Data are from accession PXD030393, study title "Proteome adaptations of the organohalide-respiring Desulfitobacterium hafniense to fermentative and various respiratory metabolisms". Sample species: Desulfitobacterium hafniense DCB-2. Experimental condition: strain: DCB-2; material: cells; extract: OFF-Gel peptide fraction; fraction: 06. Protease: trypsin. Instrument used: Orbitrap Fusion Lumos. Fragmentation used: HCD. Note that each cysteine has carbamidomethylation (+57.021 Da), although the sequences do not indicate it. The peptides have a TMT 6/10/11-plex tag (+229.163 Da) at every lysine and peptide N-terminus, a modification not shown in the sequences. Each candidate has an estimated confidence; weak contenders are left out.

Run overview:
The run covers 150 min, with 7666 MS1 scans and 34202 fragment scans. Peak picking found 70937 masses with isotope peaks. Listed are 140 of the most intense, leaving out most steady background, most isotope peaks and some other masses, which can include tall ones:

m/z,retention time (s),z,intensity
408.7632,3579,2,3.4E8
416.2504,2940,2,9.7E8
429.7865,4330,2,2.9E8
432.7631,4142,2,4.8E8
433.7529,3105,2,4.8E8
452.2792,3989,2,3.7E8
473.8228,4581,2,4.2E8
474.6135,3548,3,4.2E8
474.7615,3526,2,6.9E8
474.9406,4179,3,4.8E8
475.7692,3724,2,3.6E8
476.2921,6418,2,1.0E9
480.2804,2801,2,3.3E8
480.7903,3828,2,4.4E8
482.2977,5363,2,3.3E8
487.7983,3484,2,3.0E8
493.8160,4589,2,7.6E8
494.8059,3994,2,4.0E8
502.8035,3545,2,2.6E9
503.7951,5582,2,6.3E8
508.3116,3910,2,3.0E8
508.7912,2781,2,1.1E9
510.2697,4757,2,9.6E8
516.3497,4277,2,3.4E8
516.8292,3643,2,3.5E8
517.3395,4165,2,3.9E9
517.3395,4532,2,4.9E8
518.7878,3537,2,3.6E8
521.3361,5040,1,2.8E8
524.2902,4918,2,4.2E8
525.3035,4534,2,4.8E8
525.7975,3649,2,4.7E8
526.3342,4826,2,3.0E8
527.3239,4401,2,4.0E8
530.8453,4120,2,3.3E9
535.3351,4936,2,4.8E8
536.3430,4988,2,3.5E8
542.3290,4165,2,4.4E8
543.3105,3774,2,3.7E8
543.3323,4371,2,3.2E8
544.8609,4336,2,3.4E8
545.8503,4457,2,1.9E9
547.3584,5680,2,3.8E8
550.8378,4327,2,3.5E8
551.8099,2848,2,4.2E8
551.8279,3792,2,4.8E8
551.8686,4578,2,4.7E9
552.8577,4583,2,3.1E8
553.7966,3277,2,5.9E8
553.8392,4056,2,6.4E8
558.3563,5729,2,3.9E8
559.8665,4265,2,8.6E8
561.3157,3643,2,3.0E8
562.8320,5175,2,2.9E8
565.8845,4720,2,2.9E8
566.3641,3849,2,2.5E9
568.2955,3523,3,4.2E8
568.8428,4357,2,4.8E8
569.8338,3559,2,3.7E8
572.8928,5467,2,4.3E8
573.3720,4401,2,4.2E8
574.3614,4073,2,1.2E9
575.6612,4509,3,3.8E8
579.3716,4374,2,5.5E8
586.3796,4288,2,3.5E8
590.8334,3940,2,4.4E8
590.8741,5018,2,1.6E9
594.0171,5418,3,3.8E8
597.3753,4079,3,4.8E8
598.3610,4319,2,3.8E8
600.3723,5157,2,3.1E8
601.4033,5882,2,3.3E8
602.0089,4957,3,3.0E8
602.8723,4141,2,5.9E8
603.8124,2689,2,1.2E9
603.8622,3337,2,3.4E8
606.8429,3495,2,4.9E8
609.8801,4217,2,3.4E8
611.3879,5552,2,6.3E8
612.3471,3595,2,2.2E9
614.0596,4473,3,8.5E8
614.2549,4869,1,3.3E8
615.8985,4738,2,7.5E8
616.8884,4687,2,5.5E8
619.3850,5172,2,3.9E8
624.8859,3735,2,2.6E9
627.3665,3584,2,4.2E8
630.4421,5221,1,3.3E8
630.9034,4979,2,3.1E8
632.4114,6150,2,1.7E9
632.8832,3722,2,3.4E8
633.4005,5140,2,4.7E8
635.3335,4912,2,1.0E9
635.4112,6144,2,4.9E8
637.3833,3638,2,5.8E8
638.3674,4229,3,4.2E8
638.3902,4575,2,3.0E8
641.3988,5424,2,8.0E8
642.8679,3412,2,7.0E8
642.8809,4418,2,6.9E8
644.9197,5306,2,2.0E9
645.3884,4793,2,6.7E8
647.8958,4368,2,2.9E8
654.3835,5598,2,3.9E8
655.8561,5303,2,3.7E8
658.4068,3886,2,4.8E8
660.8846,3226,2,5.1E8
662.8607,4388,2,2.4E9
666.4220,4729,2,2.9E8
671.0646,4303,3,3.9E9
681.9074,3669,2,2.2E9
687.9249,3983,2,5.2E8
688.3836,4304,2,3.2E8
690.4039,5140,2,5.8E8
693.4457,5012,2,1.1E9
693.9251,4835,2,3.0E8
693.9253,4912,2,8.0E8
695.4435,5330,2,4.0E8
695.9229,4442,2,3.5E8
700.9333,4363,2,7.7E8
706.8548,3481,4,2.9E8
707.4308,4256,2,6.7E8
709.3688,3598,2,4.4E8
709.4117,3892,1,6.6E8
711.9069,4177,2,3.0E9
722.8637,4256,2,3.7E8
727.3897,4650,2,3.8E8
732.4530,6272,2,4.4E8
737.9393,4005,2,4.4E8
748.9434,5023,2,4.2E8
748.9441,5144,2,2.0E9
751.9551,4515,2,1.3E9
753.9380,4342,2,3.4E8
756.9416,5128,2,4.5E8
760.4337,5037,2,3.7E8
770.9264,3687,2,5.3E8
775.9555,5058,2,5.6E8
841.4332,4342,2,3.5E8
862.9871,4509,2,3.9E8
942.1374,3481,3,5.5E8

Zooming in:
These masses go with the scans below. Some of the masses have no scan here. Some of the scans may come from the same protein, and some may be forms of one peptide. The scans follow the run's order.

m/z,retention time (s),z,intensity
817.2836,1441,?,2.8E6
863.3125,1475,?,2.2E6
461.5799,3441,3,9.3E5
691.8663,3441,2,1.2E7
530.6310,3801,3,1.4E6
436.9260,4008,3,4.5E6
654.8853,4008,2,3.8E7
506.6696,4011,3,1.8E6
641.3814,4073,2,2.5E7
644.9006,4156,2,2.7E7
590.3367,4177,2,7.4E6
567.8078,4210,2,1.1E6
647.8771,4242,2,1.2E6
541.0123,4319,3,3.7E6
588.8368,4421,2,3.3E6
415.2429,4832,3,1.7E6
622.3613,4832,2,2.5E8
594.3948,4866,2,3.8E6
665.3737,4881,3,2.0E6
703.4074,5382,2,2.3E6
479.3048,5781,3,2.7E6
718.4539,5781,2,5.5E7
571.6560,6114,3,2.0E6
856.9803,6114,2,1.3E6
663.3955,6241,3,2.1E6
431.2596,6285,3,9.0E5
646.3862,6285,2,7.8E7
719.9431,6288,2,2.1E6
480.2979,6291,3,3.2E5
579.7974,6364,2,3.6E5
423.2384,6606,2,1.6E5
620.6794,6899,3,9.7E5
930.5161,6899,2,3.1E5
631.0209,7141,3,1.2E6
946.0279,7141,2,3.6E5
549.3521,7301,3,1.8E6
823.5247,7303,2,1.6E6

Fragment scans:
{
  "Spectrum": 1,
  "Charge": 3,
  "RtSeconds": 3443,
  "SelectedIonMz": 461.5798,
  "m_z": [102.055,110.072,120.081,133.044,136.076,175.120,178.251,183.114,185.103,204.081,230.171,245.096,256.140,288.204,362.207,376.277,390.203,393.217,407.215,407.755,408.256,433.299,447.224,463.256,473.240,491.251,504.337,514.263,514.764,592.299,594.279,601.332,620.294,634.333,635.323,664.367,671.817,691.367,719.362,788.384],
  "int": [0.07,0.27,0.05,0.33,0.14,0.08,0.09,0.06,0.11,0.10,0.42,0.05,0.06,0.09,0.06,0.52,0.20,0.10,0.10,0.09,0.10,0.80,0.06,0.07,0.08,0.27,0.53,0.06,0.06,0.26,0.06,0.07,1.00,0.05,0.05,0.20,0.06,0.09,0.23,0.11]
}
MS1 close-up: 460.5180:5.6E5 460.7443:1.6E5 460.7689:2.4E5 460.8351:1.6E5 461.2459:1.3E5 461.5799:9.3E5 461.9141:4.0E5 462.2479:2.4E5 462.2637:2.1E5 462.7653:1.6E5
Proposed sequence: CTEVCAGK
Match probability: 0.99
Annotated peaks:
| m/z | ion |
|---|---|
| 376.277 | y1 |
| 433.299 | y2 |
| 504.337 | y3 |
| 664.367 | y4 |
| 390.203 | b1 |
| 491.251 | b2 |
| 620.294 | b3 |
| 719.362 | b4 |
| 473.240 | b2-H2O |
| 362.207 | a1 |
| 463.256 | a2 |
| 592.299 | a3 |
| 691.367 | a4 |
| 102.055 | imm(E) |
| 133.044 | imm(C(cam)) |
| 230.171 | cleaved tag |

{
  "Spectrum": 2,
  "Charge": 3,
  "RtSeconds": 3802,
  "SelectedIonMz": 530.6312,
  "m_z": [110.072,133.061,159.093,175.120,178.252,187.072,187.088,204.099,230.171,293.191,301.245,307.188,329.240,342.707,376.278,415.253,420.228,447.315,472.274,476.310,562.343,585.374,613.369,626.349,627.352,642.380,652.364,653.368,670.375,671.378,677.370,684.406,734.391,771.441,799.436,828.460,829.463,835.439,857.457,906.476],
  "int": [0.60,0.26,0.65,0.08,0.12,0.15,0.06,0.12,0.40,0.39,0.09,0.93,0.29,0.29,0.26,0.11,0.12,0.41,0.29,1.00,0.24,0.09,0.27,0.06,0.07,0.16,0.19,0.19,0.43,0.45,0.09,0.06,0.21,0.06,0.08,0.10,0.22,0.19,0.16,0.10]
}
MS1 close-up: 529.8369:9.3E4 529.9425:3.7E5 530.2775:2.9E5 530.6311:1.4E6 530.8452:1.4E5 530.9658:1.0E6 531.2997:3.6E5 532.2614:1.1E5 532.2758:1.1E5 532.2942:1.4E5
Proposed sequence: VFHAATGDDAK
Match probability: 0.99
Annotated peaks:
| m/z | ion |
|---|---|
| 376.278 | y1 |
| 447.315 | y2 |
| 562.343 | y3 |
| 677.370 | y4 |
| 734.391 | y5 |
| 835.439 | y6 |
| 906.476 | y7 |
| 329.240 | b1 |
| 476.310 | b2 |
| 613.369 | b3 |
| 307.188 | b3++ |
| 684.406 | b4 |
| 342.707 | b4++ |
| 301.245 | a1 |
| 585.374 | a3 |
| 187.072 | int. DA |
| 110.072 | imm(H) |
| 230.171 | cleaved tag |

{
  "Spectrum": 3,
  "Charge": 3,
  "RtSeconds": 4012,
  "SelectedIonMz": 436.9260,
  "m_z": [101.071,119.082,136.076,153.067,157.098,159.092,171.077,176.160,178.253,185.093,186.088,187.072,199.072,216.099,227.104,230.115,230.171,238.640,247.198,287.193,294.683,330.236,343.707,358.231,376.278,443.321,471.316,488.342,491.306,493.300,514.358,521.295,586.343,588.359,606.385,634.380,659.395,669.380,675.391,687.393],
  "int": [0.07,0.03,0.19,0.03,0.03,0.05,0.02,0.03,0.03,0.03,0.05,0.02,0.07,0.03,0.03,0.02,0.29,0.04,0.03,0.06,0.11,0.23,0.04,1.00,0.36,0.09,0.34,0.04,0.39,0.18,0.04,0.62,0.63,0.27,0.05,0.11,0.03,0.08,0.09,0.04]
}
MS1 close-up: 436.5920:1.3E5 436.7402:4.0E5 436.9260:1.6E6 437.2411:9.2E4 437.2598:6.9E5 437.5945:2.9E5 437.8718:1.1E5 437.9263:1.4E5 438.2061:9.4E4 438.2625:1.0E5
Proposed sequence: QYISPDK
Match probability: 0.99
Annotated peaks:
| m/z | ion |
|---|---|
| 376.278 | y1 |
| 491.306 | y2 |
| 588.359 | y3 |
| 294.683 | y3++ |
| 675.391 | y4 |
| 358.231 | b1 |
| 521.295 | b2 |
| 634.380 | b3 |
| 330.236 | a1 |
| 493.300 | a2 |
| 606.385 | a3 |
| 157.098 | int. SP-CO |
| 185.093 | int. SP |
| 101.071 | imm(Q) |
| 136.076 | imm(Y) |
| 230.171 | cleaved tag |

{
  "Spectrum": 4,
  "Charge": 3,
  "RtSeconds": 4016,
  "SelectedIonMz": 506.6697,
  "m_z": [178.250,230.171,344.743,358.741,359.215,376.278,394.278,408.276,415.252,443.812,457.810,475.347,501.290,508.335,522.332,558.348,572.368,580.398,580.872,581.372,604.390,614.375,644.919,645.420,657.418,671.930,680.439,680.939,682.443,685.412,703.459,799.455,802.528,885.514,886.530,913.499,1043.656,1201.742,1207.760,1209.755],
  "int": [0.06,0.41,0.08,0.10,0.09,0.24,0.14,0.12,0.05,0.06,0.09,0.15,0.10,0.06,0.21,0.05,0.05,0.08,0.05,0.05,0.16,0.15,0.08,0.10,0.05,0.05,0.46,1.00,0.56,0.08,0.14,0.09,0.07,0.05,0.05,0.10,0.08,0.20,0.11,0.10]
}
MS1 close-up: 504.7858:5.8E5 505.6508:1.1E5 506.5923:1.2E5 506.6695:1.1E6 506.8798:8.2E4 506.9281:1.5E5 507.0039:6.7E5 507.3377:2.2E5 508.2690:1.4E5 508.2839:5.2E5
Proposed sequence: EKVVEVK
Match probability: 0.99
Annotated peaks:
| m/z | ion |
|---|---|
| 376.278 | y1 |
| 475.347 | y2 |
| 604.390 | y3 |
| 703.459 | y4 |
| 802.528 | y5 |
| 580.398 | y6++ |
| 359.215 | b1 |
| 358.741 | b2++ |
| 408.276 | b3++ |
| 457.810 | b4++ |
| 1043.656 | b5 |
| 522.332 | b5++ |
| 230.171 | cleaved tag |

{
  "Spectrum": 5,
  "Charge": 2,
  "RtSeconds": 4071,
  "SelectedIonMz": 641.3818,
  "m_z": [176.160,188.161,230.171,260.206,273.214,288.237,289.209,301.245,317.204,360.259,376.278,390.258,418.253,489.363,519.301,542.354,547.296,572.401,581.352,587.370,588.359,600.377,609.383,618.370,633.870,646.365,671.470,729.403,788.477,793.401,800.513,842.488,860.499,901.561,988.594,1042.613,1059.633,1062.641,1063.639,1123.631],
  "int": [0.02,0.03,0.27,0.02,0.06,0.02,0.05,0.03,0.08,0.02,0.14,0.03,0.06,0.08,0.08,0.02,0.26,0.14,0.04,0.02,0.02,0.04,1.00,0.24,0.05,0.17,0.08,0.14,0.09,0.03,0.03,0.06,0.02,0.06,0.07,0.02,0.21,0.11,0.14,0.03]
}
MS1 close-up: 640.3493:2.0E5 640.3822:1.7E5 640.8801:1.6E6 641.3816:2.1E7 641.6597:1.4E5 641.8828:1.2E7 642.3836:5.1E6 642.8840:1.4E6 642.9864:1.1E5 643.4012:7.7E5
Proposed sequence: STEVM[Oxidation]IK
Match probability: 0.99
Annotated peaks:
| m/z | ion |
|---|---|
| 376.278 | y1 |
| 489.363 | y2 |
| 317.204 | b1 |
| 418.253 | b2 |
| 547.296 | b3 |
| 646.365 | b4 |
| 793.401 | b5 |
| 572.401 | y3-CH4SO |
| 671.470 | y4-CH4SO |
| 800.513 | y5-CH4SO |
| 901.561 | y6-CH4SO |
| 729.403 | b5-CH4SO |
| 842.488 | b6-CH4SO |
| 289.209 | a1 |
| 390.258 | a2 |
| 519.301 | a3 |
| 618.370 | a4 |
| 609.383 | precursor-CH4SO++ |
| 230.171 | cleaved tag |

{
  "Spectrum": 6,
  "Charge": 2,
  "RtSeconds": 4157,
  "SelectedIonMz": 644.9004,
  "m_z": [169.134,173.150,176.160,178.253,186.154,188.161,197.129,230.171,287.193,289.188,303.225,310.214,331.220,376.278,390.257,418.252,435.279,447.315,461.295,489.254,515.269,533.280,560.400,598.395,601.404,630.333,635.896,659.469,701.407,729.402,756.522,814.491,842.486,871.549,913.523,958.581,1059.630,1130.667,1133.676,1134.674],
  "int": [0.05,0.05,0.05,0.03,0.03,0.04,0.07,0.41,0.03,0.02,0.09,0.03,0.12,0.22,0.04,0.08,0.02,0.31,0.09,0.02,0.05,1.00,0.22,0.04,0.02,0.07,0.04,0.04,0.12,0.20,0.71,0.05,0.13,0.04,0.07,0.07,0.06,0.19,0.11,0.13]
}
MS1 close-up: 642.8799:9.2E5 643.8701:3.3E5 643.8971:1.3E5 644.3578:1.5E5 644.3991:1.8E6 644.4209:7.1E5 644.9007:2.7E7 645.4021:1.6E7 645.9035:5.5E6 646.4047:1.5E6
Proposed sequence: TSDPVIAK
Match probability: 0.99
Annotated peaks:
| m/z | ion |
|---|---|
| 376.278 | y1 |
| 447.315 | y2 |
| 560.400 | y3 |
| 659.469 | y4 |
| 756.522 | y5 |
| 871.549 | y6 |
| 958.581 | y7 |
| 331.220 | b1 |
| 418.252 | b2 |
| 533.280 | b3 |
| 630.333 | b4 |
| 729.402 | b5 |
| 842.486 | b6 |
| 913.523 | b7 |
| 515.269 | b3-H2O |
| 303.225 | a1 |
| 390.257 | a2 |
| 701.407 | a5 |
| 814.491 | a6 |
| 635.896 | precursor-H2O++ |
| 169.134 | int. PV-CO |
| 197.129 | int. PV |
| 310.214 | int. PVI |
| 230.171 | cleaved tag |

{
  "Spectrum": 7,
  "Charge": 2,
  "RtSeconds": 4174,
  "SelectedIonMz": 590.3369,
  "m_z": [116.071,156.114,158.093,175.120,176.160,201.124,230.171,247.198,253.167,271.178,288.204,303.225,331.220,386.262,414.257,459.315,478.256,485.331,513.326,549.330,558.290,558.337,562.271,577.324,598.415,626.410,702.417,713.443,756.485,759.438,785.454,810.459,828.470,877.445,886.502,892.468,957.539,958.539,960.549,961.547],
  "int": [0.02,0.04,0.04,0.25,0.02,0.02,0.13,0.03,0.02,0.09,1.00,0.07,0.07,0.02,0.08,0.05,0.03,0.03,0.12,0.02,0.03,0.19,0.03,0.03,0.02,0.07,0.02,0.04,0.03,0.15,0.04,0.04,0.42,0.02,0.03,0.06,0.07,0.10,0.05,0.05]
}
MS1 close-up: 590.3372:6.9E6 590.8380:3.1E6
Proposed sequence: TM[Oxidation]VISDIR
Match probability: 0.99
Annotated peaks:
| m/z | ion |
|---|---|
| 175.120 | y1 |
| 288.204 | y2 |
| 702.417 | y6 |
| 331.220 | b1 |
| 478.256 | b2 |
| 577.324 | b3 |
| 892.468 | b6 |
| 158.093 | y1-NH3 |
| 271.178 | y2-NH3 |
| 785.454 | y7-CH4SO |
| 414.257 | b2-CH4SO |
| 513.326 | b3-CH4SO |
| 626.410 | b4-CH4SO |
| 713.443 | b5-CH4SO |
| 828.470 | b6-CH4SO |
| 303.225 | a1 |
| 549.330 | a3 |
| 558.337 | precursor-CH4SO++ |
| 201.124 | int. IS |
| 230.171 | cleaved tag |

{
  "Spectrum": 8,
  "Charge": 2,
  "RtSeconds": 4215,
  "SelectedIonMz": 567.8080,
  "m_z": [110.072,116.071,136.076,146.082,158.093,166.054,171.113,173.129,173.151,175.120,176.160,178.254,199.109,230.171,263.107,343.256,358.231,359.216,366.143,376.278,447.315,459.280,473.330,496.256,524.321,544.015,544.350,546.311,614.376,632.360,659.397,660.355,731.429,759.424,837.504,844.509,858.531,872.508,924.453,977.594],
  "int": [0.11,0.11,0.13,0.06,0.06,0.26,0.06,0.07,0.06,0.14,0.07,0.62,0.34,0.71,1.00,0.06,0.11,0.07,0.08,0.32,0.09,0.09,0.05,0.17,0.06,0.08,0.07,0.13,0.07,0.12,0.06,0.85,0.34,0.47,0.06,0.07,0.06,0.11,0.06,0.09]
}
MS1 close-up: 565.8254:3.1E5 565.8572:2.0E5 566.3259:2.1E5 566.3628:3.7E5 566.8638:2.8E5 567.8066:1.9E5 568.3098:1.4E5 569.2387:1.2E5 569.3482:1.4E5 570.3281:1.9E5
Proposed sequence: QTSNVIPM[Oxidation]
Match probability: 0.99
Annotated peaks:
| m/z | ion |
|---|---|
| 166.054 | y1 |
| 263.107 | y2 |
| 358.231 | b1 |
| 459.280 | b2 |
| 546.311 | b3 |
| 660.355 | b4 |
| 759.424 | b5 |
| 872.508 | b6 |
| 199.109 | y2-CH4SO |
| 632.360 | a4 |
| 731.429 | a5 |
| 844.509 | a6 |
| 230.171 | cleaved tag |

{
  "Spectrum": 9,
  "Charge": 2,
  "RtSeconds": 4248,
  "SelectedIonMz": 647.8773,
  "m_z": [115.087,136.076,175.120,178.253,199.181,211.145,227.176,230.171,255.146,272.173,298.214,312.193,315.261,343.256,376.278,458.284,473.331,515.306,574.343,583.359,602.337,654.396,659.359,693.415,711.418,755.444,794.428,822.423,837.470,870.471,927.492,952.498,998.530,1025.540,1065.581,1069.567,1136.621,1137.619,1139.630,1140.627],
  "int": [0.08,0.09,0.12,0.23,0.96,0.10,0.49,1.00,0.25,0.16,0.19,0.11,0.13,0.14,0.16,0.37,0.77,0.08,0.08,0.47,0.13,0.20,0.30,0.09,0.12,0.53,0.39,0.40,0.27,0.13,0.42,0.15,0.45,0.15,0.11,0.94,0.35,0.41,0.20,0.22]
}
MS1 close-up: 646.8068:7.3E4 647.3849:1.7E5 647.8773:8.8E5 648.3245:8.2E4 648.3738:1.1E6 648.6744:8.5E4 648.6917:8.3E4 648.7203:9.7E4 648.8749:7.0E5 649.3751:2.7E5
Proposed sequence: LDGSGYPK
Match probability: 0.99
Annotated peaks:
| m/z | ion |
|---|---|
| 376.278 | y1 |
| 473.331 | y2 |
| 693.415 | y4 |
| 837.470 | y6 |
| 952.498 | y7 |
| 343.256 | b1 |
| 458.284 | b2 |
| 515.306 | b3 |
| 602.337 | b4 |
| 659.359 | b5 |
| 822.423 | b6 |
| 315.261 | a1 |
| 574.343 | a4 |
| 794.428 | a6 |
| 136.076 | imm(Y) |
| 230.171 | cleaved tag |

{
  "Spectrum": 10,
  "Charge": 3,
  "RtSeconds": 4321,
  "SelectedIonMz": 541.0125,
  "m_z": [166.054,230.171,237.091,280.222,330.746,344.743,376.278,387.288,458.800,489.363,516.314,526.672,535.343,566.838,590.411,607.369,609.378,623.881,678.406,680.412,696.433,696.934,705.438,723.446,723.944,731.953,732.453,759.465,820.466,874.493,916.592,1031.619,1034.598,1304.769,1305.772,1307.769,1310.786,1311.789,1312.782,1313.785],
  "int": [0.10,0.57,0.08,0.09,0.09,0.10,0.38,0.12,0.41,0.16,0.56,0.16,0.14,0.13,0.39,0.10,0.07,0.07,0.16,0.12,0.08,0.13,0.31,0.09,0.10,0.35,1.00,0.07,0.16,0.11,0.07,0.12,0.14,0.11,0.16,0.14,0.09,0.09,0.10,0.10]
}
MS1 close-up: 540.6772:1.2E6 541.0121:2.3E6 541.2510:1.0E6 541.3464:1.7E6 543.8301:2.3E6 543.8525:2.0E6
Proposed sequence: KTLDDTLK
Match probability: 0.99
Annotated peaks:
| m/z | ion |
|---|---|
| 376.278 | y1 |
| 489.363 | y2 |
| 590.411 | y3 |
| 705.438 | y4 |
| 820.466 | y5 |
| 1034.598 | y7 |
| 344.743 | b2++ |
| 916.592 | b4 |
| 458.800 | b4++ |
| 1031.619 | b5 |
| 516.314 | b5++ |
| 566.838 | b6++ |
| 230.171 | cleaved tag |

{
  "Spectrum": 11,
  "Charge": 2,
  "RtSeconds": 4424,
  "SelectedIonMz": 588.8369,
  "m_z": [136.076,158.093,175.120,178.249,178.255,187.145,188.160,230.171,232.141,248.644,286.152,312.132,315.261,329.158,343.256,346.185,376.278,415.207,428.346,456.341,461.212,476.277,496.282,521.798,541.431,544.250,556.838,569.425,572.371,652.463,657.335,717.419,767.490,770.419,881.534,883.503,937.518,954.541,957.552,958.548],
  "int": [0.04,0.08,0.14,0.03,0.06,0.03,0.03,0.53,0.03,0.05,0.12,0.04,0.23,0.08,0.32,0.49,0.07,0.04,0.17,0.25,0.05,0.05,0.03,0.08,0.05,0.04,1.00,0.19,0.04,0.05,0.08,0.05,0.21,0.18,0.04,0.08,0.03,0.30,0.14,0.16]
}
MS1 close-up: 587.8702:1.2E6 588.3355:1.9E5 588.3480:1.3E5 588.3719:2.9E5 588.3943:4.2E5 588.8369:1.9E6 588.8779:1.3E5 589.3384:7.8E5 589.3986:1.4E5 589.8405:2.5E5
Proposed sequence: IILM[Oxidation]DNGR
Match probability: 0.99
Annotated peaks:
| m/z | ion |
|---|---|
| 175.120 | y1 |
| 232.141 | y2 |
| 346.185 | y3 |
| 461.212 | y4 |
| 343.256 | b1 |
| 456.341 | b2 |
| 569.425 | b3 |
| 158.093 | y1-NH3 |
| 329.158 | y3-NH3 |
| 544.250 | y5-CH4SO |
| 657.335 | y6-CH4SO |
| 770.419 | y7-CH4SO |
| 652.463 | b4-CH4SO |
| 767.490 | b5-CH4SO |
| 881.534 | b6-CH4SO |
| 315.261 | a1 |
| 428.346 | a2 |
| 541.431 | a3 |
| 556.838 | precursor-CH4SO++ |
| 230.171 | cleaved tag |

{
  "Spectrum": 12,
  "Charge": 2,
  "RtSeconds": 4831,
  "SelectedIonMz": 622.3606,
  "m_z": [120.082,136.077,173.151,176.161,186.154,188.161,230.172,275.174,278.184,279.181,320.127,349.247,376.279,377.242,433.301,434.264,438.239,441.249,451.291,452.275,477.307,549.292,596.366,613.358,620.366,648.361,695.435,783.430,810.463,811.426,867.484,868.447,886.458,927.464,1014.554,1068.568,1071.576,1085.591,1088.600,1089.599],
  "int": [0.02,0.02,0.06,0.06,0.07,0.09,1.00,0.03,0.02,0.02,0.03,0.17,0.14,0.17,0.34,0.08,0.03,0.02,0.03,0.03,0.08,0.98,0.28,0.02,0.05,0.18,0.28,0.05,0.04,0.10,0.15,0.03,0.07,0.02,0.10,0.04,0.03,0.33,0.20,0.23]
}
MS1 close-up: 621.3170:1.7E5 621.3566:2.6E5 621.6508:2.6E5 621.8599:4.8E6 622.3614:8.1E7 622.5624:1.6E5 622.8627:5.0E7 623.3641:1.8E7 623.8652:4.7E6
Proposed sequence: FGDVYGK
Match probability: 0.99
Annotated peaks:
| m/z | ion |
|---|---|
| 376.279 | y1 |
| 433.301 | y2 |
| 596.366 | y3 |
| 695.435 | y4 |
| 810.463 | y5 |
| 867.484 | y6 |
| 377.242 | b1 |
| 434.264 | b2 |
| 549.292 | b3 |
| 648.361 | b4 |
| 811.426 | b5 |
| 868.447 | b6 |
| 349.247 | a1 |
| 620.366 | a4 |
| 783.430 | a5 |
| 613.358 | precursor-H2O++ |
| 120.082 | imm(F) |
| 136.077 | imm(Y) |
| 230.172 | cleaved tag |

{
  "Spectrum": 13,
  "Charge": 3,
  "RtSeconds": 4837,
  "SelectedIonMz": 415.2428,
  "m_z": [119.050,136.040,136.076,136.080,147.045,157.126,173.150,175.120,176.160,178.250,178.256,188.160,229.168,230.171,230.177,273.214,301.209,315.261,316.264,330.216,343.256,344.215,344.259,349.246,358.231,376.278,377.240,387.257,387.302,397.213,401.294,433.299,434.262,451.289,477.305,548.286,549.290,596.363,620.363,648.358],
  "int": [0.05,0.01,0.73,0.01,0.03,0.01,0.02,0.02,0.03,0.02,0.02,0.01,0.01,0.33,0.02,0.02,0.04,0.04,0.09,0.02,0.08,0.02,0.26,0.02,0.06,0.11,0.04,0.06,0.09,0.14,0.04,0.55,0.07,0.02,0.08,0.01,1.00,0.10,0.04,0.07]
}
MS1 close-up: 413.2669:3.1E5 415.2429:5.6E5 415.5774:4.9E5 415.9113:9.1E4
The same neutral mass as scan 12, in a different charge state and at about the same time. Recurring here: scan 12's b1, b2, b3, b4, y1, y2 and y3.
Proposed sequence: FGDVYGK
Match probability: 0.98
Annotated peaks:
| m/z | ion |
|---|---|
| 376.278 | y1 |
| 433.299 | y2 |
| 596.363 | y3 |
| 377.240 | b1 |
| 434.262 | b2 |
| 549.290 | b3 |
| 648.358 | b4 |
| 349.246 | a1 |
| 620.363 | a4 |
| 136.076 | imm(Y) |
| 230.171 | cleaved tag |

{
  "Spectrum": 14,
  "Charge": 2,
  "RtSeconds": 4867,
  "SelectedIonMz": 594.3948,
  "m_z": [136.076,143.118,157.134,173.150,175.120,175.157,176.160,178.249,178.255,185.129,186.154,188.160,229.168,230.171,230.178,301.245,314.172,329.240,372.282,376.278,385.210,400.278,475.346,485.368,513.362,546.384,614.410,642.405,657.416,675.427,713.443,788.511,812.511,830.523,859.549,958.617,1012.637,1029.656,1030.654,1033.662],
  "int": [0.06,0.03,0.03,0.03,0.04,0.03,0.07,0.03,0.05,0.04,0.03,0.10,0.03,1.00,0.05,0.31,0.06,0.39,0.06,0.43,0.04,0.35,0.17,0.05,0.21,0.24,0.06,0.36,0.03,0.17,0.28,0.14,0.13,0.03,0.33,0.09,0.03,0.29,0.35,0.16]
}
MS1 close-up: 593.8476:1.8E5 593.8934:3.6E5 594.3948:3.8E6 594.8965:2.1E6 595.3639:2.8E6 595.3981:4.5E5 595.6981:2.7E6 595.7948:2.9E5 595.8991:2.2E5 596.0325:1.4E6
Proposed sequence: VALEAVK
Match probability: 0.99
Annotated peaks:
| m/z | ion |
|---|---|
| 376.278 | y1 |
| 475.346 | y2 |
| 546.384 | y3 |
| 675.427 | y4 |
| 788.511 | y5 |
| 859.549 | y6 |
| 329.240 | b1 |
| 400.278 | b2 |
| 513.362 | b3 |
| 642.405 | b4 |
| 713.443 | b5 |
| 812.511 | b6 |
| 657.416 | y4-H2O |
| 301.245 | a1 |
| 372.282 | a2 |
| 485.368 | a3 |
| 614.410 | a4 |
| 157.134 | int. AL-CO |
| 185.129 | int. AL |
| 314.172 | int. ALE |
| 385.210 | int. ALEA |
| 230.171 | cleaved tag |

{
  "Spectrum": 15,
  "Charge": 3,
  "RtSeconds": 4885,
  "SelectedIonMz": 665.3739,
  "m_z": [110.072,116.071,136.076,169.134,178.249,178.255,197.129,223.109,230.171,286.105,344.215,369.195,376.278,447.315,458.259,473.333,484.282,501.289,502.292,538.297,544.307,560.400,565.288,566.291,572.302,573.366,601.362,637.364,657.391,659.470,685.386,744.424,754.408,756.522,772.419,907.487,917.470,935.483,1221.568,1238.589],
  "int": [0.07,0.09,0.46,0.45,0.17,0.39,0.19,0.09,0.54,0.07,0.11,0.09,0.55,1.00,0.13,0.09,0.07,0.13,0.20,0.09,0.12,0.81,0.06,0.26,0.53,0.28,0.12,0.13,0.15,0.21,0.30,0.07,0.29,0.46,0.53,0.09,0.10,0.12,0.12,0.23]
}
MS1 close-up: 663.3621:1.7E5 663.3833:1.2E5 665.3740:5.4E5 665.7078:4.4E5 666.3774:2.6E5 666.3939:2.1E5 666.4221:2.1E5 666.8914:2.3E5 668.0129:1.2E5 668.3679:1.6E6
Relative to scan 6, this peptide measures about 705.31 Da heavier. Shared peaks include that scan's y1, y2, y3, y4 and y5. Shifted by that mass: scan 6's b3 to 1238.589 (b9 here).
Proposed sequence: NNNLSYTSDPVIAK
Match probability: 0.99
Annotated peaks:
| m/z | ion |
|---|---|
| 376.278 | y1 |
| 447.315 | y2 |
| 560.400 | y3 |
| 659.470 | y4 |
| 756.522 | y5 |
| 344.215 | b1 |
| 458.259 | b2 |
| 572.302 | b3 |
| 685.386 | b4 |
| 772.419 | b5 |
| 935.483 | b6 |
| 1238.589 | b9 |
| 754.408 | b5-H2O |
| 917.470 | b6-H2O |
| 1221.568 | b9-NH3 |
| 544.307 | a3 |
| 657.391 | a4 |
| 744.424 | a5 |
| 907.487 | a6 |
| 169.134 | int. PV-CO |
| 197.129 | int. PV |
| 136.076 | imm(Y) |
| 230.171 | cleaved tag |

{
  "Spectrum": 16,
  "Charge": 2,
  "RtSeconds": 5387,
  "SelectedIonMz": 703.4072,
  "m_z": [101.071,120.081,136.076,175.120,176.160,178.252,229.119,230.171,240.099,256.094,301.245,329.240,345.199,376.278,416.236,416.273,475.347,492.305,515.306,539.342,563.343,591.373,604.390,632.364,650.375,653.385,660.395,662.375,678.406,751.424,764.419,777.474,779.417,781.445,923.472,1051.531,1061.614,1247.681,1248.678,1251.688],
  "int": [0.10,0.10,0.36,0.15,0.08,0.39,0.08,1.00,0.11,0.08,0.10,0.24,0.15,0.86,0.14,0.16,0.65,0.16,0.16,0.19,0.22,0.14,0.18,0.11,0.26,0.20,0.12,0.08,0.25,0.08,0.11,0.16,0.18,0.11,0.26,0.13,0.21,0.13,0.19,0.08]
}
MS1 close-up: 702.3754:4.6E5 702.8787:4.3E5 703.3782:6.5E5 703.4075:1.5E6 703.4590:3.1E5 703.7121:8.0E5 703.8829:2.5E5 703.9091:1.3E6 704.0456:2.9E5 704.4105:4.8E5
Proposed sequence: DAVFNATAVIR
Match probability: 0.90
Annotated peaks:
| m/z | ion |
|---|---|
| 175.120 | y1 |
| 1061.614 | y10 |
| 345.199 | b1 |
| 416.236 | b2 |
| 515.306 | b3 |
| 662.375 | b4 |
| 120.081 | imm(F) |
| 230.171 | cleaved tag |

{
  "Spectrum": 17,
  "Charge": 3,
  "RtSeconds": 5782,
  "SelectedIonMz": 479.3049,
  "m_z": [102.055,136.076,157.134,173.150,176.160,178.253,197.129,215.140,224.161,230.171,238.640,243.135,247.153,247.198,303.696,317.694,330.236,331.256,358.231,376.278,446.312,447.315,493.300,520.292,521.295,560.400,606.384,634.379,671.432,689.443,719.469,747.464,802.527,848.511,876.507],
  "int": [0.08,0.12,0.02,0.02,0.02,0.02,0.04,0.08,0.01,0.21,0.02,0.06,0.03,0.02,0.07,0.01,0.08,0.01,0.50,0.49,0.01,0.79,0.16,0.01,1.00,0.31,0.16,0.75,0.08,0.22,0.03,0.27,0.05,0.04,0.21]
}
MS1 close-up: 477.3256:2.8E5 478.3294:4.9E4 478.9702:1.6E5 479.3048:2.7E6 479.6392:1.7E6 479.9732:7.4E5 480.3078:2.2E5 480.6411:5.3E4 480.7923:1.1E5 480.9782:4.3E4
Proposed sequence: QYIIELAK
Match probability: 0.99
Annotated peaks:
| m/z | ion |
|---|---|
| 376.278 | y1 |
| 447.315 | y2 |
| 224.161 | y2++ |
| 560.400 | y3 |
| 689.443 | y4 |
| 802.527 | y5 |
| 358.231 | b1 |
| 521.295 | b2 |
| 634.379 | b3 |
| 747.464 | b4 |
| 876.507 | b5 |
| 671.432 | y4-H2O |
| 330.236 | a1 |
| 493.300 | a2 |
| 606.384 | a3 |
| 719.469 | a4 |
| 848.511 | a5 |
| 215.140 | int. IE-CO |
| 243.135 | int. IE |
| 102.055 | imm(E) |
| 136.076 | imm(Y) |
| 230.171 | cleaved tag |

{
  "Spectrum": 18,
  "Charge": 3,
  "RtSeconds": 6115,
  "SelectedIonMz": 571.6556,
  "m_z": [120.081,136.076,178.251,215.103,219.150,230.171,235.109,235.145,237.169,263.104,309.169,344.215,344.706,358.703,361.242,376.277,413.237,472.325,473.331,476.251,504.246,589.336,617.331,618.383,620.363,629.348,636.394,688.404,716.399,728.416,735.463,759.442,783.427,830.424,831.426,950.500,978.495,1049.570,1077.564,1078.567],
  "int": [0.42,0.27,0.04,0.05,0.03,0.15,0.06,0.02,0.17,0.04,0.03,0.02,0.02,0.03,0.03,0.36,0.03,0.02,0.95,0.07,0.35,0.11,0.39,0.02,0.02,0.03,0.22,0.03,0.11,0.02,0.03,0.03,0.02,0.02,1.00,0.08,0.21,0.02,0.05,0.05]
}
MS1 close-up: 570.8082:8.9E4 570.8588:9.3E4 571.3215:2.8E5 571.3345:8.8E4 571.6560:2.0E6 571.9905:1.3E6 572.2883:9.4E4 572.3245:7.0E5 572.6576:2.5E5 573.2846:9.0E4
Proposed sequence: GGCLVDFVYPK
Match probability: 0.99
Annotated peaks:
| m/z | ion |
|---|---|
| 376.277 | y1 |
| 473.331 | y2 |
| 237.169 | y2++ |
| 636.394 | y3 |
| 735.463 | y4 |
| 344.215 | b2 |
| 504.246 | b3 |
| 617.331 | b4 |
| 716.399 | b5 |
| 831.426 | b6 |
| 978.495 | b7 |
| 1077.564 | b8 |
| 618.383 | y3-H2O |
| 476.251 | a3 |
| 589.336 | a4 |
| 688.404 | a5 |
| 950.500 | a7 |
| 1049.570 | a8 |
| 215.103 | int. VD |
| 235.109 | int. DF-CO |
| 263.104 | int. DF |
| 120.081 | imm(F) |
| 136.076 | imm(Y) |
| 230.171 | cleaved tag |
| 1078.567 | b8 iso1 |

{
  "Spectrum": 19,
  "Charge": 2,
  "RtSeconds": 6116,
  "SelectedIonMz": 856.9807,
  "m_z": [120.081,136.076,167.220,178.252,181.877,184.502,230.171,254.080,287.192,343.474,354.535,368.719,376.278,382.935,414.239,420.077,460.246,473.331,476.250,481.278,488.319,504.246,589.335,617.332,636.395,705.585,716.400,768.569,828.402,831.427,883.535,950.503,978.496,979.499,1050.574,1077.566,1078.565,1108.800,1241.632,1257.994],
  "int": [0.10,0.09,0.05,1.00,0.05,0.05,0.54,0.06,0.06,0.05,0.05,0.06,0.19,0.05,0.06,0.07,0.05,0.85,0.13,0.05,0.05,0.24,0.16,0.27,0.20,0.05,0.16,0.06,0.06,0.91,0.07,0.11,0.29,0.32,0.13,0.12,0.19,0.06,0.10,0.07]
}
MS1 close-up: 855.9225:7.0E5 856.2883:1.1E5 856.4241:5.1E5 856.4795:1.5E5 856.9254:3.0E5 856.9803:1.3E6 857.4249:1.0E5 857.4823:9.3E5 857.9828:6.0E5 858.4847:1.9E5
The same neutral mass as scan 18, in a different charge state and at about the same time. Shared peaks include that scan's b4, b5, b6, b7, b8, y1, y2 and y3.
Proposed sequence: GGCLVDFVYPK
Match probability: 0.99
Annotated peaks:
| m/z | ion |
|---|---|
| 376.278 | y1 |
| 473.331 | y2 |
| 636.395 | y3 |
| 287.192 | b1 |
| 504.246 | b3 |
| 617.332 | b4 |
| 716.400 | b5 |
| 831.427 | b6 |
| 978.496 | b7 |
| 1077.566 | b8 |
| 476.250 | a3 |
| 589.335 | a4 |
| 950.503 | a7 |
| 120.081 | imm(F) |
| 136.076 | imm(Y) |
| 230.171 | cleaved tag |
| 979.499 | b7 iso1 |

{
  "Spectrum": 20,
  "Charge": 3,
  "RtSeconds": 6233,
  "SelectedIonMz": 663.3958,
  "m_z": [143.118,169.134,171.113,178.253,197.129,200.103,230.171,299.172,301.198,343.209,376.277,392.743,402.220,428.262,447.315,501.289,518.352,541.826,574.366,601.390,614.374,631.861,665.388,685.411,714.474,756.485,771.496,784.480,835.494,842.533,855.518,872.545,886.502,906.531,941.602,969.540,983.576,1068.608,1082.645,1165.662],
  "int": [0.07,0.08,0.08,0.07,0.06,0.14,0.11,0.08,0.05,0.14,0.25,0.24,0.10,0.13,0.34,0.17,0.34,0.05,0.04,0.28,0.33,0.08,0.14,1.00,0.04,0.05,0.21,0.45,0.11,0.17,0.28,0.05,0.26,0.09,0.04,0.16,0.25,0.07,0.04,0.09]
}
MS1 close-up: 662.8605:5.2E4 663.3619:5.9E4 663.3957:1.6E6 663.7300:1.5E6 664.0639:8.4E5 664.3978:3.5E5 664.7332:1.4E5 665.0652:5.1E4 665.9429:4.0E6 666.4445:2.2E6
Proposed sequence: GDVLAVAQVAGIM[Oxidation]AAK
Match probability: 0.99
Annotated peaks:
| m/z | ion |
|---|---|
| 376.277 | y1 |
| 447.315 | y2 |
| 518.352 | y3 |
| 665.388 | y4 |
| 835.494 | y6 |
| 906.531 | y7 |
| 402.220 | b2 |
| 501.289 | b3 |
| 614.374 | b4 |
| 685.411 | b5 |
| 784.480 | b6 |
| 855.518 | b7 |
| 983.576 | b8 |
| 1082.645 | b9 |
| 601.390 | y4-CH4SO |
| 714.474 | y5-CH4SO |
| 771.496 | y6-CH4SO |
| 842.533 | y7-CH4SO |
| 941.602 | y8-CH4SO |
| 756.485 | a6 |
| 143.118 | int. AV-CO |
| 171.113 | int. AV |
| 200.103 | int. AQ |
| 299.172 | int. VAQ |
| 230.171 | cleaved tag |

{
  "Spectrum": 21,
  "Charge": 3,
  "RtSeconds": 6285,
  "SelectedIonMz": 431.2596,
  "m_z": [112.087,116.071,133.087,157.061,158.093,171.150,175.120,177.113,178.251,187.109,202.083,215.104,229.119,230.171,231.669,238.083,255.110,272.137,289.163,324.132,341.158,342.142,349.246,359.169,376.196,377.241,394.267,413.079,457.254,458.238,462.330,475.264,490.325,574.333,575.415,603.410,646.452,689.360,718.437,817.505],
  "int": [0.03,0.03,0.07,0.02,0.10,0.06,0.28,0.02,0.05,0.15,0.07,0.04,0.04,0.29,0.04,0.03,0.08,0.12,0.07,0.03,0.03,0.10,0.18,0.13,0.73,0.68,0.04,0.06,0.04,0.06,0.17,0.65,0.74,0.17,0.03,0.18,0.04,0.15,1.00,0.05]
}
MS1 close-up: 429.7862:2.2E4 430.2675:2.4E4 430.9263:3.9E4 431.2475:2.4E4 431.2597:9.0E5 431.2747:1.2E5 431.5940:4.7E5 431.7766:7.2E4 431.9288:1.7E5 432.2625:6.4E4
Proposed sequence: FILDVVSNR
Match probability: 0.99
Annotated peaks:
| m/z | ion |
|---|---|
| 175.120 | y1 |
| 289.163 | y2 |
| 376.196 | y3 |
| 475.264 | y4 |
| 574.333 | y5 |
| 689.360 | y6 |
| 377.241 | b1 |
| 490.325 | b2 |
| 603.410 | b3 |
| 718.437 | b4 |
| 817.505 | b5 |
| 158.093 | y1-NH3 |
| 272.137 | y2-NH3 |
| 359.169 | y3-NH3 |
| 457.254 | y4-H2O |
| 458.238 | y4-NH3 |
| 349.246 | a1 |
| 462.330 | a2 |
| 575.415 | a3 |
| 187.109 | int. VS |
| 202.083 | int. SN |
| 215.104 | int. DV |
| 229.119 | int. LD |
| 112.087 | imm(R-NH3) |
| 230.171 | cleaved tag |

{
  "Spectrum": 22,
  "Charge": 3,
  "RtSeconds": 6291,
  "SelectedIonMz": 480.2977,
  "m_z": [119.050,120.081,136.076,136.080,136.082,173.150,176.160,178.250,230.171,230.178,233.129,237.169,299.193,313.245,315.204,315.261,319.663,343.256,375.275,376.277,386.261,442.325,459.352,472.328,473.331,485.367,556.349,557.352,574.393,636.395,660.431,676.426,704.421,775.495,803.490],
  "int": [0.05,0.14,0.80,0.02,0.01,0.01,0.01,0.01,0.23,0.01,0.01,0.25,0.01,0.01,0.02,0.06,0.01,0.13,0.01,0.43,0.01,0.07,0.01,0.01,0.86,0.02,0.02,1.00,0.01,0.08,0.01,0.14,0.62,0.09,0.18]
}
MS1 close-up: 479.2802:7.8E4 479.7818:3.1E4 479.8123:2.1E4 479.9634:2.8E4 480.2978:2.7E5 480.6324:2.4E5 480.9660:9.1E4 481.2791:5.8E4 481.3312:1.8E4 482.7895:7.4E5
Relative to scan 18, the neutral mass is about 274.07 Da lighter. Shared peaks include scan 18's y1, y2, y2++ and y3. Shifted by that mass: that scan's b4 to 343.256 (b1 here), b5 to 442.325 (b2 here), b6 to 557.352 (b3 here), b7 to 704.421 (b4 here), b8 to 803.490 (b5 here).
Proposed sequence: LVDFVYPK
Match probability: 0.99
Annotated peaks:
| m/z | ion |
|---|---|
| 376.277 | y1 |
| 473.331 | y2 |
| 237.169 | y2++ |
| 636.395 | y3 |
| 343.256 | b1 |
| 442.325 | b2 |
| 557.352 | b3 |
| 704.421 | b4 |
| 803.490 | b5 |
| 315.261 | a1 |
| 676.426 | a4 |
| 775.495 | a5 |
| 120.081 | imm(F) |
| 136.076 | imm(Y) |
| 230.171 | cleaved tag |

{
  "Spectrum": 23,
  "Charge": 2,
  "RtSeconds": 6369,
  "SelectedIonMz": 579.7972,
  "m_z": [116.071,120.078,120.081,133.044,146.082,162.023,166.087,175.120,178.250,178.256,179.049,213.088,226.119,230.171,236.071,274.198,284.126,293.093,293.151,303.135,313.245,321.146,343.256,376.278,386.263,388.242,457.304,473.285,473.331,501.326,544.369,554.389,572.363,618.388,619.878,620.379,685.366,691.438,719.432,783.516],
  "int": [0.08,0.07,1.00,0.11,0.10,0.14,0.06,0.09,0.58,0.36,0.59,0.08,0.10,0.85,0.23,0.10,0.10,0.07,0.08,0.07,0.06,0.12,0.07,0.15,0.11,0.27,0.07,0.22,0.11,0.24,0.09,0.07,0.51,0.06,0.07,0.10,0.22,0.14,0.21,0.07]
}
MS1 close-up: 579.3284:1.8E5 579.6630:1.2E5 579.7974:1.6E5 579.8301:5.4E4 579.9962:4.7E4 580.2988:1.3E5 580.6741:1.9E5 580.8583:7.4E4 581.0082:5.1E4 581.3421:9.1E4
Proposed sequence: GTIAFFGGC
Match probability: 0.99
Annotated peaks:
| m/z | ion |
|---|---|
| 179.049 | y1 |
| 236.071 | y2 |
| 293.093 | y3 |
| 388.242 | b2 |
| 501.326 | b3 |
| 572.363 | b4 |
| 719.432 | b5 |
| 473.331 | a3 |
| 544.369 | a4 |
| 691.438 | a5 |
| 120.081 | imm(F) |
| 133.044 | imm(C(cam)) |
| 230.171 | cleaved tag |

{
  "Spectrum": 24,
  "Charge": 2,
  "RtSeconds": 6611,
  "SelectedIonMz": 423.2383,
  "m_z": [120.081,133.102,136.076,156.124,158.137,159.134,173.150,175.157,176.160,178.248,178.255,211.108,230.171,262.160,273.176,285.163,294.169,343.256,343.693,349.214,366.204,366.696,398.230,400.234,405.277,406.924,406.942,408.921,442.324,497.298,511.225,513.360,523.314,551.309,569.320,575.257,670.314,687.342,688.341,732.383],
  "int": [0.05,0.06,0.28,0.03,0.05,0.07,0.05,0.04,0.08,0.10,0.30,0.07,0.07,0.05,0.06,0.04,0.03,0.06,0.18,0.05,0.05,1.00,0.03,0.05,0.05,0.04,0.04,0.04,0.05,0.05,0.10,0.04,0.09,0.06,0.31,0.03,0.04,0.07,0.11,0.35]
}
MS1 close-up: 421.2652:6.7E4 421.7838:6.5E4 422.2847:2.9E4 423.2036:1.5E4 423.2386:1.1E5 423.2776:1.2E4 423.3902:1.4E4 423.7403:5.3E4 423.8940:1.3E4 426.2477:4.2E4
Proposed sequence: no peptide assigned

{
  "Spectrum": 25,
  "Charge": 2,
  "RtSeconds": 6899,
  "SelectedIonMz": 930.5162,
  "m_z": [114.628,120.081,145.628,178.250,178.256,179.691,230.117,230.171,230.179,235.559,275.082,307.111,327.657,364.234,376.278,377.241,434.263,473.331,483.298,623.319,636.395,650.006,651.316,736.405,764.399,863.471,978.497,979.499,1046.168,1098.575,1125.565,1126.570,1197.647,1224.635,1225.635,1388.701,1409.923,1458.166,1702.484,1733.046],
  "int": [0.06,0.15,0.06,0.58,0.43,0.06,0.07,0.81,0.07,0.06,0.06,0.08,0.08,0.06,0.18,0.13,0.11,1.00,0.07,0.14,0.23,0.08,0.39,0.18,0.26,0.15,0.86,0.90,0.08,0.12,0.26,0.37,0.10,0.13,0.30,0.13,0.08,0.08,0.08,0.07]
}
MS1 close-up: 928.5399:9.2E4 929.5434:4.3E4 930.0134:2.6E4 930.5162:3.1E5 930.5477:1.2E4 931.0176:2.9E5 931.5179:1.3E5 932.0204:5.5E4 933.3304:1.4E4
Compared with scan 19, the neutral mass is about 147.07 Da heavier. Shared peaks include scan 19's y1, y2 and y3. Moved by the same mass: that scan's b1 to 434.263 (b2 here), b3 to 651.316 (b4 here), b4 to 764.399 (b5 here), b5 to 863.471 (b6 here), b6 to 978.497 (b7 here).
Proposed sequence: FGGCLVDFVYPK
Match probability: 0.99
Annotated peaks:
| m/z | ion |
|---|---|
| 376.278 | y1 |
| 473.331 | y2 |
| 636.395 | y3 |
| 377.241 | b1 |
| 434.263 | b2 |
| 651.316 | b4 |
| 764.399 | b5 |
| 863.471 | b6 |
| 978.497 | b7 |
| 1125.565 | b8 |
| 1224.635 | b9 |
| 623.319 | a4 |
| 736.405 | a5 |
| 275.082 | int. GGC |
| 120.081 | imm(F) |
| 230.171 | cleaved tag |
| 979.499 | b7 iso1 |

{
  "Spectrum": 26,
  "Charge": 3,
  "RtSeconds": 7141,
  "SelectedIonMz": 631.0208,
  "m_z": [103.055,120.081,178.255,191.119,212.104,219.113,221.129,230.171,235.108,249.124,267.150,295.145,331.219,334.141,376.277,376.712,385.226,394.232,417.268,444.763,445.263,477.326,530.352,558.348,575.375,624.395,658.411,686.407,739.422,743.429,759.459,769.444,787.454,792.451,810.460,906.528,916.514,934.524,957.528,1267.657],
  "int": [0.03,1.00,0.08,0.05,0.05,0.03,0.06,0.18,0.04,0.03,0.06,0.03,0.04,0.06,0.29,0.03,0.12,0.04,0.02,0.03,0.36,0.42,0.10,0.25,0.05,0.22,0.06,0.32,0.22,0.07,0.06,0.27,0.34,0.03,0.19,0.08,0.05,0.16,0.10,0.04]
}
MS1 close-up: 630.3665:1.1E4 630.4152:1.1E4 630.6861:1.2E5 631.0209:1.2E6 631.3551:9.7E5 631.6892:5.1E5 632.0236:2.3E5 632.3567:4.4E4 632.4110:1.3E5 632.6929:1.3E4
Proposed sequence: TNLQTFFADFTK
Match probability: 0.99
Annotated peaks:
| m/z | ion |
|---|---|
| 376.277 | y1 |
| 477.326 | y2 |
| 624.395 | y3 |
| 739.422 | y4 |
| 810.460 | y5 |
| 957.528 | y6 |
| 331.219 | b1 |
| 445.263 | b2 |
| 558.348 | b3 |
| 686.407 | b4 |
| 787.454 | b5 |
| 934.524 | b6 |
| 1267.657 | b9 |
| 792.451 | y5-H2O |
| 769.444 | b5-H2O |
| 916.514 | b6-H2O |
| 417.268 | a2 |
| 530.352 | a3 |
| 658.411 | a4 |
| 759.459 | a5 |
| 906.528 | a6 |
| 191.119 | int. FA-CO |
| 219.113 | int. FA |
| 221.129 | int. TF-CO |
| 249.124 | int. TF |
| 267.150 | int. FF-CO |
| 295.145 | int. FF |
| 334.141 | int. FAD |
| 120.081 | imm(F) |
| 230.171 | cleaved tag |

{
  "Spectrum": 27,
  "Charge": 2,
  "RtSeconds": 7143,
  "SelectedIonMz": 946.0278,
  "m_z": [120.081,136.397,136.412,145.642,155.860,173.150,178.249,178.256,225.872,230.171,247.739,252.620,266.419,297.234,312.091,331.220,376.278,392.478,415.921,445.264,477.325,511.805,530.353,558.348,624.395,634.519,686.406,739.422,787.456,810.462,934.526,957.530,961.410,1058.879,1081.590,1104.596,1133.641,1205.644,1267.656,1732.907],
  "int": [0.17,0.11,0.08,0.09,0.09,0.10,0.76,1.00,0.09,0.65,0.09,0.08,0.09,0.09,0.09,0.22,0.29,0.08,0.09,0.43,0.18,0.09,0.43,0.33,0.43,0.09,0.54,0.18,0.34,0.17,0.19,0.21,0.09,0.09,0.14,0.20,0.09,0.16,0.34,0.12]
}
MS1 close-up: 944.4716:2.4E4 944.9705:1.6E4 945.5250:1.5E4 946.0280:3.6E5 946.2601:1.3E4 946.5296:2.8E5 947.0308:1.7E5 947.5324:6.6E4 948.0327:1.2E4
Same neutral mass as scan 26, at another charge and at about the same time. Shared peaks include scan 26's b6, b9, y1, y2, y3, y4, y5 and y6.
Proposed sequence: TNLQTFFADFTK
Match probability: 0.99
Annotated peaks:
| m/z | ion |
|---|---|
| 376.278 | y1 |
| 477.325 | y2 |
| 624.395 | y3 |
| 739.422 | y4 |
| 810.462 | y5 |
| 957.530 | y6 |
| 1104.596 | y7 |
| 1205.644 | y8 |
| 331.220 | b1 |
| 445.264 | b2 |
| 558.348 | b3 |
| 686.406 | b4 |
| 787.456 | b5 |
| 934.526 | b6 |
| 1081.590 | b7 |
| 1267.656 | b9 |
| 530.353 | a3 |
| 120.081 | imm(F) |
| 230.171 | cleaved tag |

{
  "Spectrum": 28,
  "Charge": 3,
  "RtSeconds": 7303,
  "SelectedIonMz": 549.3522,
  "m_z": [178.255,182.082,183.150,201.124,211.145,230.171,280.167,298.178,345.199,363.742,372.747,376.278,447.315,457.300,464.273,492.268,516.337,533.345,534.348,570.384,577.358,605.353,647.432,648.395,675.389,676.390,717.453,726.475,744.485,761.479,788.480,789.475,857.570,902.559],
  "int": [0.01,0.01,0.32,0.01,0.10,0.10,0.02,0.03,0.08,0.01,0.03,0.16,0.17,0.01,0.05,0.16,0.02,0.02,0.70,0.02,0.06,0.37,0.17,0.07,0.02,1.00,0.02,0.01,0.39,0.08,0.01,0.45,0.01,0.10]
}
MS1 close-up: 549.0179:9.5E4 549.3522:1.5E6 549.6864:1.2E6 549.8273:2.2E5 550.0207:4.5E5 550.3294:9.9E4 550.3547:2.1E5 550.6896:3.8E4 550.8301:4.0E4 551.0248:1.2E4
Proposed sequence: DFLAILPISAK
Match probability: 0.99
Annotated peaks:
| m/z | ion |
|---|---|
| 376.278 | y1 |
| 447.315 | y2 |
| 534.348 | y3 |
| 647.432 | y4 |
| 744.485 | y5 |
| 372.747 | y5++ |
| 857.570 | y6 |
| 345.199 | b1 |
| 492.268 | b2 |
| 605.353 | b3 |
| 676.390 | b4 |
| 789.475 | b5 |
| 902.559 | b6 |
| 516.337 | y3-H2O |
| 726.475 | y5-H2O |
| 363.742 | y5-H2O++ |
| 464.273 | a2 |
| 577.358 | a3 |
| 648.395 | a4 |
| 761.479 | a5 |
| 183.150 | int. LP-CO |
| 201.124 | int. IS |
| 211.145 | int. LP |
| 280.167 | int. PIS-H2O |
| 298.178 | int. PIS |
| 230.171 | cleaved tag |

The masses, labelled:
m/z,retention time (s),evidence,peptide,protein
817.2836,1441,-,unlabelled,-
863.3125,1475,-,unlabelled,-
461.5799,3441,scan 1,CTEVCAGK,4Fe-4S ferredoxin-type domain-containing protein (B8G045)
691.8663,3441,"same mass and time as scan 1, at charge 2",CTEVCAGK,4Fe-4S ferredoxin-type domain-containing protein (B8G045)
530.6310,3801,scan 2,VFHAATGDDAK,4Fe-4S ferredoxin-type domain-containing protein (B8G045)
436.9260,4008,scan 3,QYISPDK,Haloacid dehalogenase domain protein hydrolase (B8G044)
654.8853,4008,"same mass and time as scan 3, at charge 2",QYISPDK,Haloacid dehalogenase domain protein hydrolase (B8G044)
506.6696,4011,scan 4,EKVVEVK,4Fe-4S ferredoxin-type domain-containing protein (B8G045)
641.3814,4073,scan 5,STEVM[Oxidation]IK,Haloacid dehalogenase domain protein hydrolase (B8G044)
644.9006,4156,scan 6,TSDPVIAK,4Fe-4S ferredoxin-type domain-containing protein (B8G045)
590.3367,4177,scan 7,TM[Oxidation]VISDIR,moaC
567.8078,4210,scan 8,QTSNVIPM[Oxidation],moaC
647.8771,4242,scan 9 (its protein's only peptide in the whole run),LDGSGYPK,Putative PAS/PAC sensor protein (B8FPD5) (rests on one peptide)
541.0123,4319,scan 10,KTLDDTLK,Sec-independent translocation protein mttA/Hcf106 (B8G2N0)
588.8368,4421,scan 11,IILM[Oxidation]DNGR,4Fe-4S ferredoxin-type domain-containing protein (B8G045)
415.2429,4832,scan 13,FGDVYGK,4Fe-4S ferredoxin-type domain-containing protein (B8G045)
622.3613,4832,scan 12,FGDVYGK,4Fe-4S ferredoxin-type domain-containing protein (B8G045)
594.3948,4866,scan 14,VALEAVK,endopeptidase La (B8G0I8)
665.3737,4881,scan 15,NNNLSYTSDPVIAK,4Fe-4S ferredoxin-type domain-containing protein (B8G045)
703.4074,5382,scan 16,DAVFNATAVIR,endopeptidase La (B8G0I8)
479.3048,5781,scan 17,QYIIELAK,4Fe-4S ferredoxin-type domain-containing protein (B8G045)
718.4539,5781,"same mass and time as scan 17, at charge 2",QYIIELAK,4Fe-4S ferredoxin-type domain-containing protein (B8G045)
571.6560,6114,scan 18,GGCLVDFVYPK,4Fe-4S ferredoxin-type domain-containing protein (B8G045)
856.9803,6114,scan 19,GGCLVDFVYPK,4Fe-4S ferredoxin-type domain-containing protein (B8G045)
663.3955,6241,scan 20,GDVLAVAQVAGIM[Oxidation]AAK,moaC
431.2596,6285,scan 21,FILDVVSNR,4Fe-4S ferredoxin-type domain-containing protein (B8G045)
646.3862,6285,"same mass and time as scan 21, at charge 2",FILDVVSNR,4Fe-4S ferredoxin-type domain-containing protein (B8G045)
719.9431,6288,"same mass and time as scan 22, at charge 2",LVDFVYPK,4Fe-4S ferredoxin-type domain-containing protein (B8G045)
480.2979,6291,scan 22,LVDFVYPK,4Fe-4S ferredoxin-type domain-containing protein (B8G045)
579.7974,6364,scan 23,GTIAFFGGC,4Fe-4S ferredoxin-type domain-containing protein (B8G045)
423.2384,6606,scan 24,unlabelled,-
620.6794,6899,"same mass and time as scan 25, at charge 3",FGGCLVDFVYPK,4Fe-4S ferredoxin-type domain-containing protein (B8G045)
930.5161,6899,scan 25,FGGCLVDFVYPK,4Fe-4S ferredoxin-type domain-containing protein (B8G045)
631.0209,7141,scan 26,TNLQTFFADFTK,Haloacid dehalogenase domain protein hydrolase (B8G044)
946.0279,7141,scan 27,TNLQTFFADFTK,Haloacid dehalogenase domain protein hydrolase (B8G044)
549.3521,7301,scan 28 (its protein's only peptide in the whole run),DFLAILPISAK,era (rests on one peptide)
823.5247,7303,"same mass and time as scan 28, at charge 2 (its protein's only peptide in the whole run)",DFLAILPISAK,era (rests on one peptide)

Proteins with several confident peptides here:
- Scans 1, 2, 4, 6, 11, 12, 13, 15, 17, 18, 19, 21, 22, 23 and 25: 13 peptides of 4Fe-4S ferredoxin-type domain-containing protein (Dhaf_3083, B8G045). These scans cover residues 26-32, 48-54, 79-97, 165-178, 289-296, 367-374, 400-408 and 472-488 of its 717 residues.
- Scans 3, 5, 26 and 27: 3 peptides of Haloacid dehalogenase domain protein hydrolase (Dhaf_3082, B8G044). These scans cover residues 35-41, 49-55 and 62-73 of its 231 residues.
- Scans 7, 8 and 20: 3 peptides of Cyclic pyranopterin monophosphate synthase (moaC, B8FNT2). These scans cover residues 51-74 and 134-141 of its 163 residues.
- Scans 14 and 16: 2 peptides of endopeptidase La (Dhaf_4930, B8G0I8). These scans cover residues 236-242 and 527-537 of its 652 residues.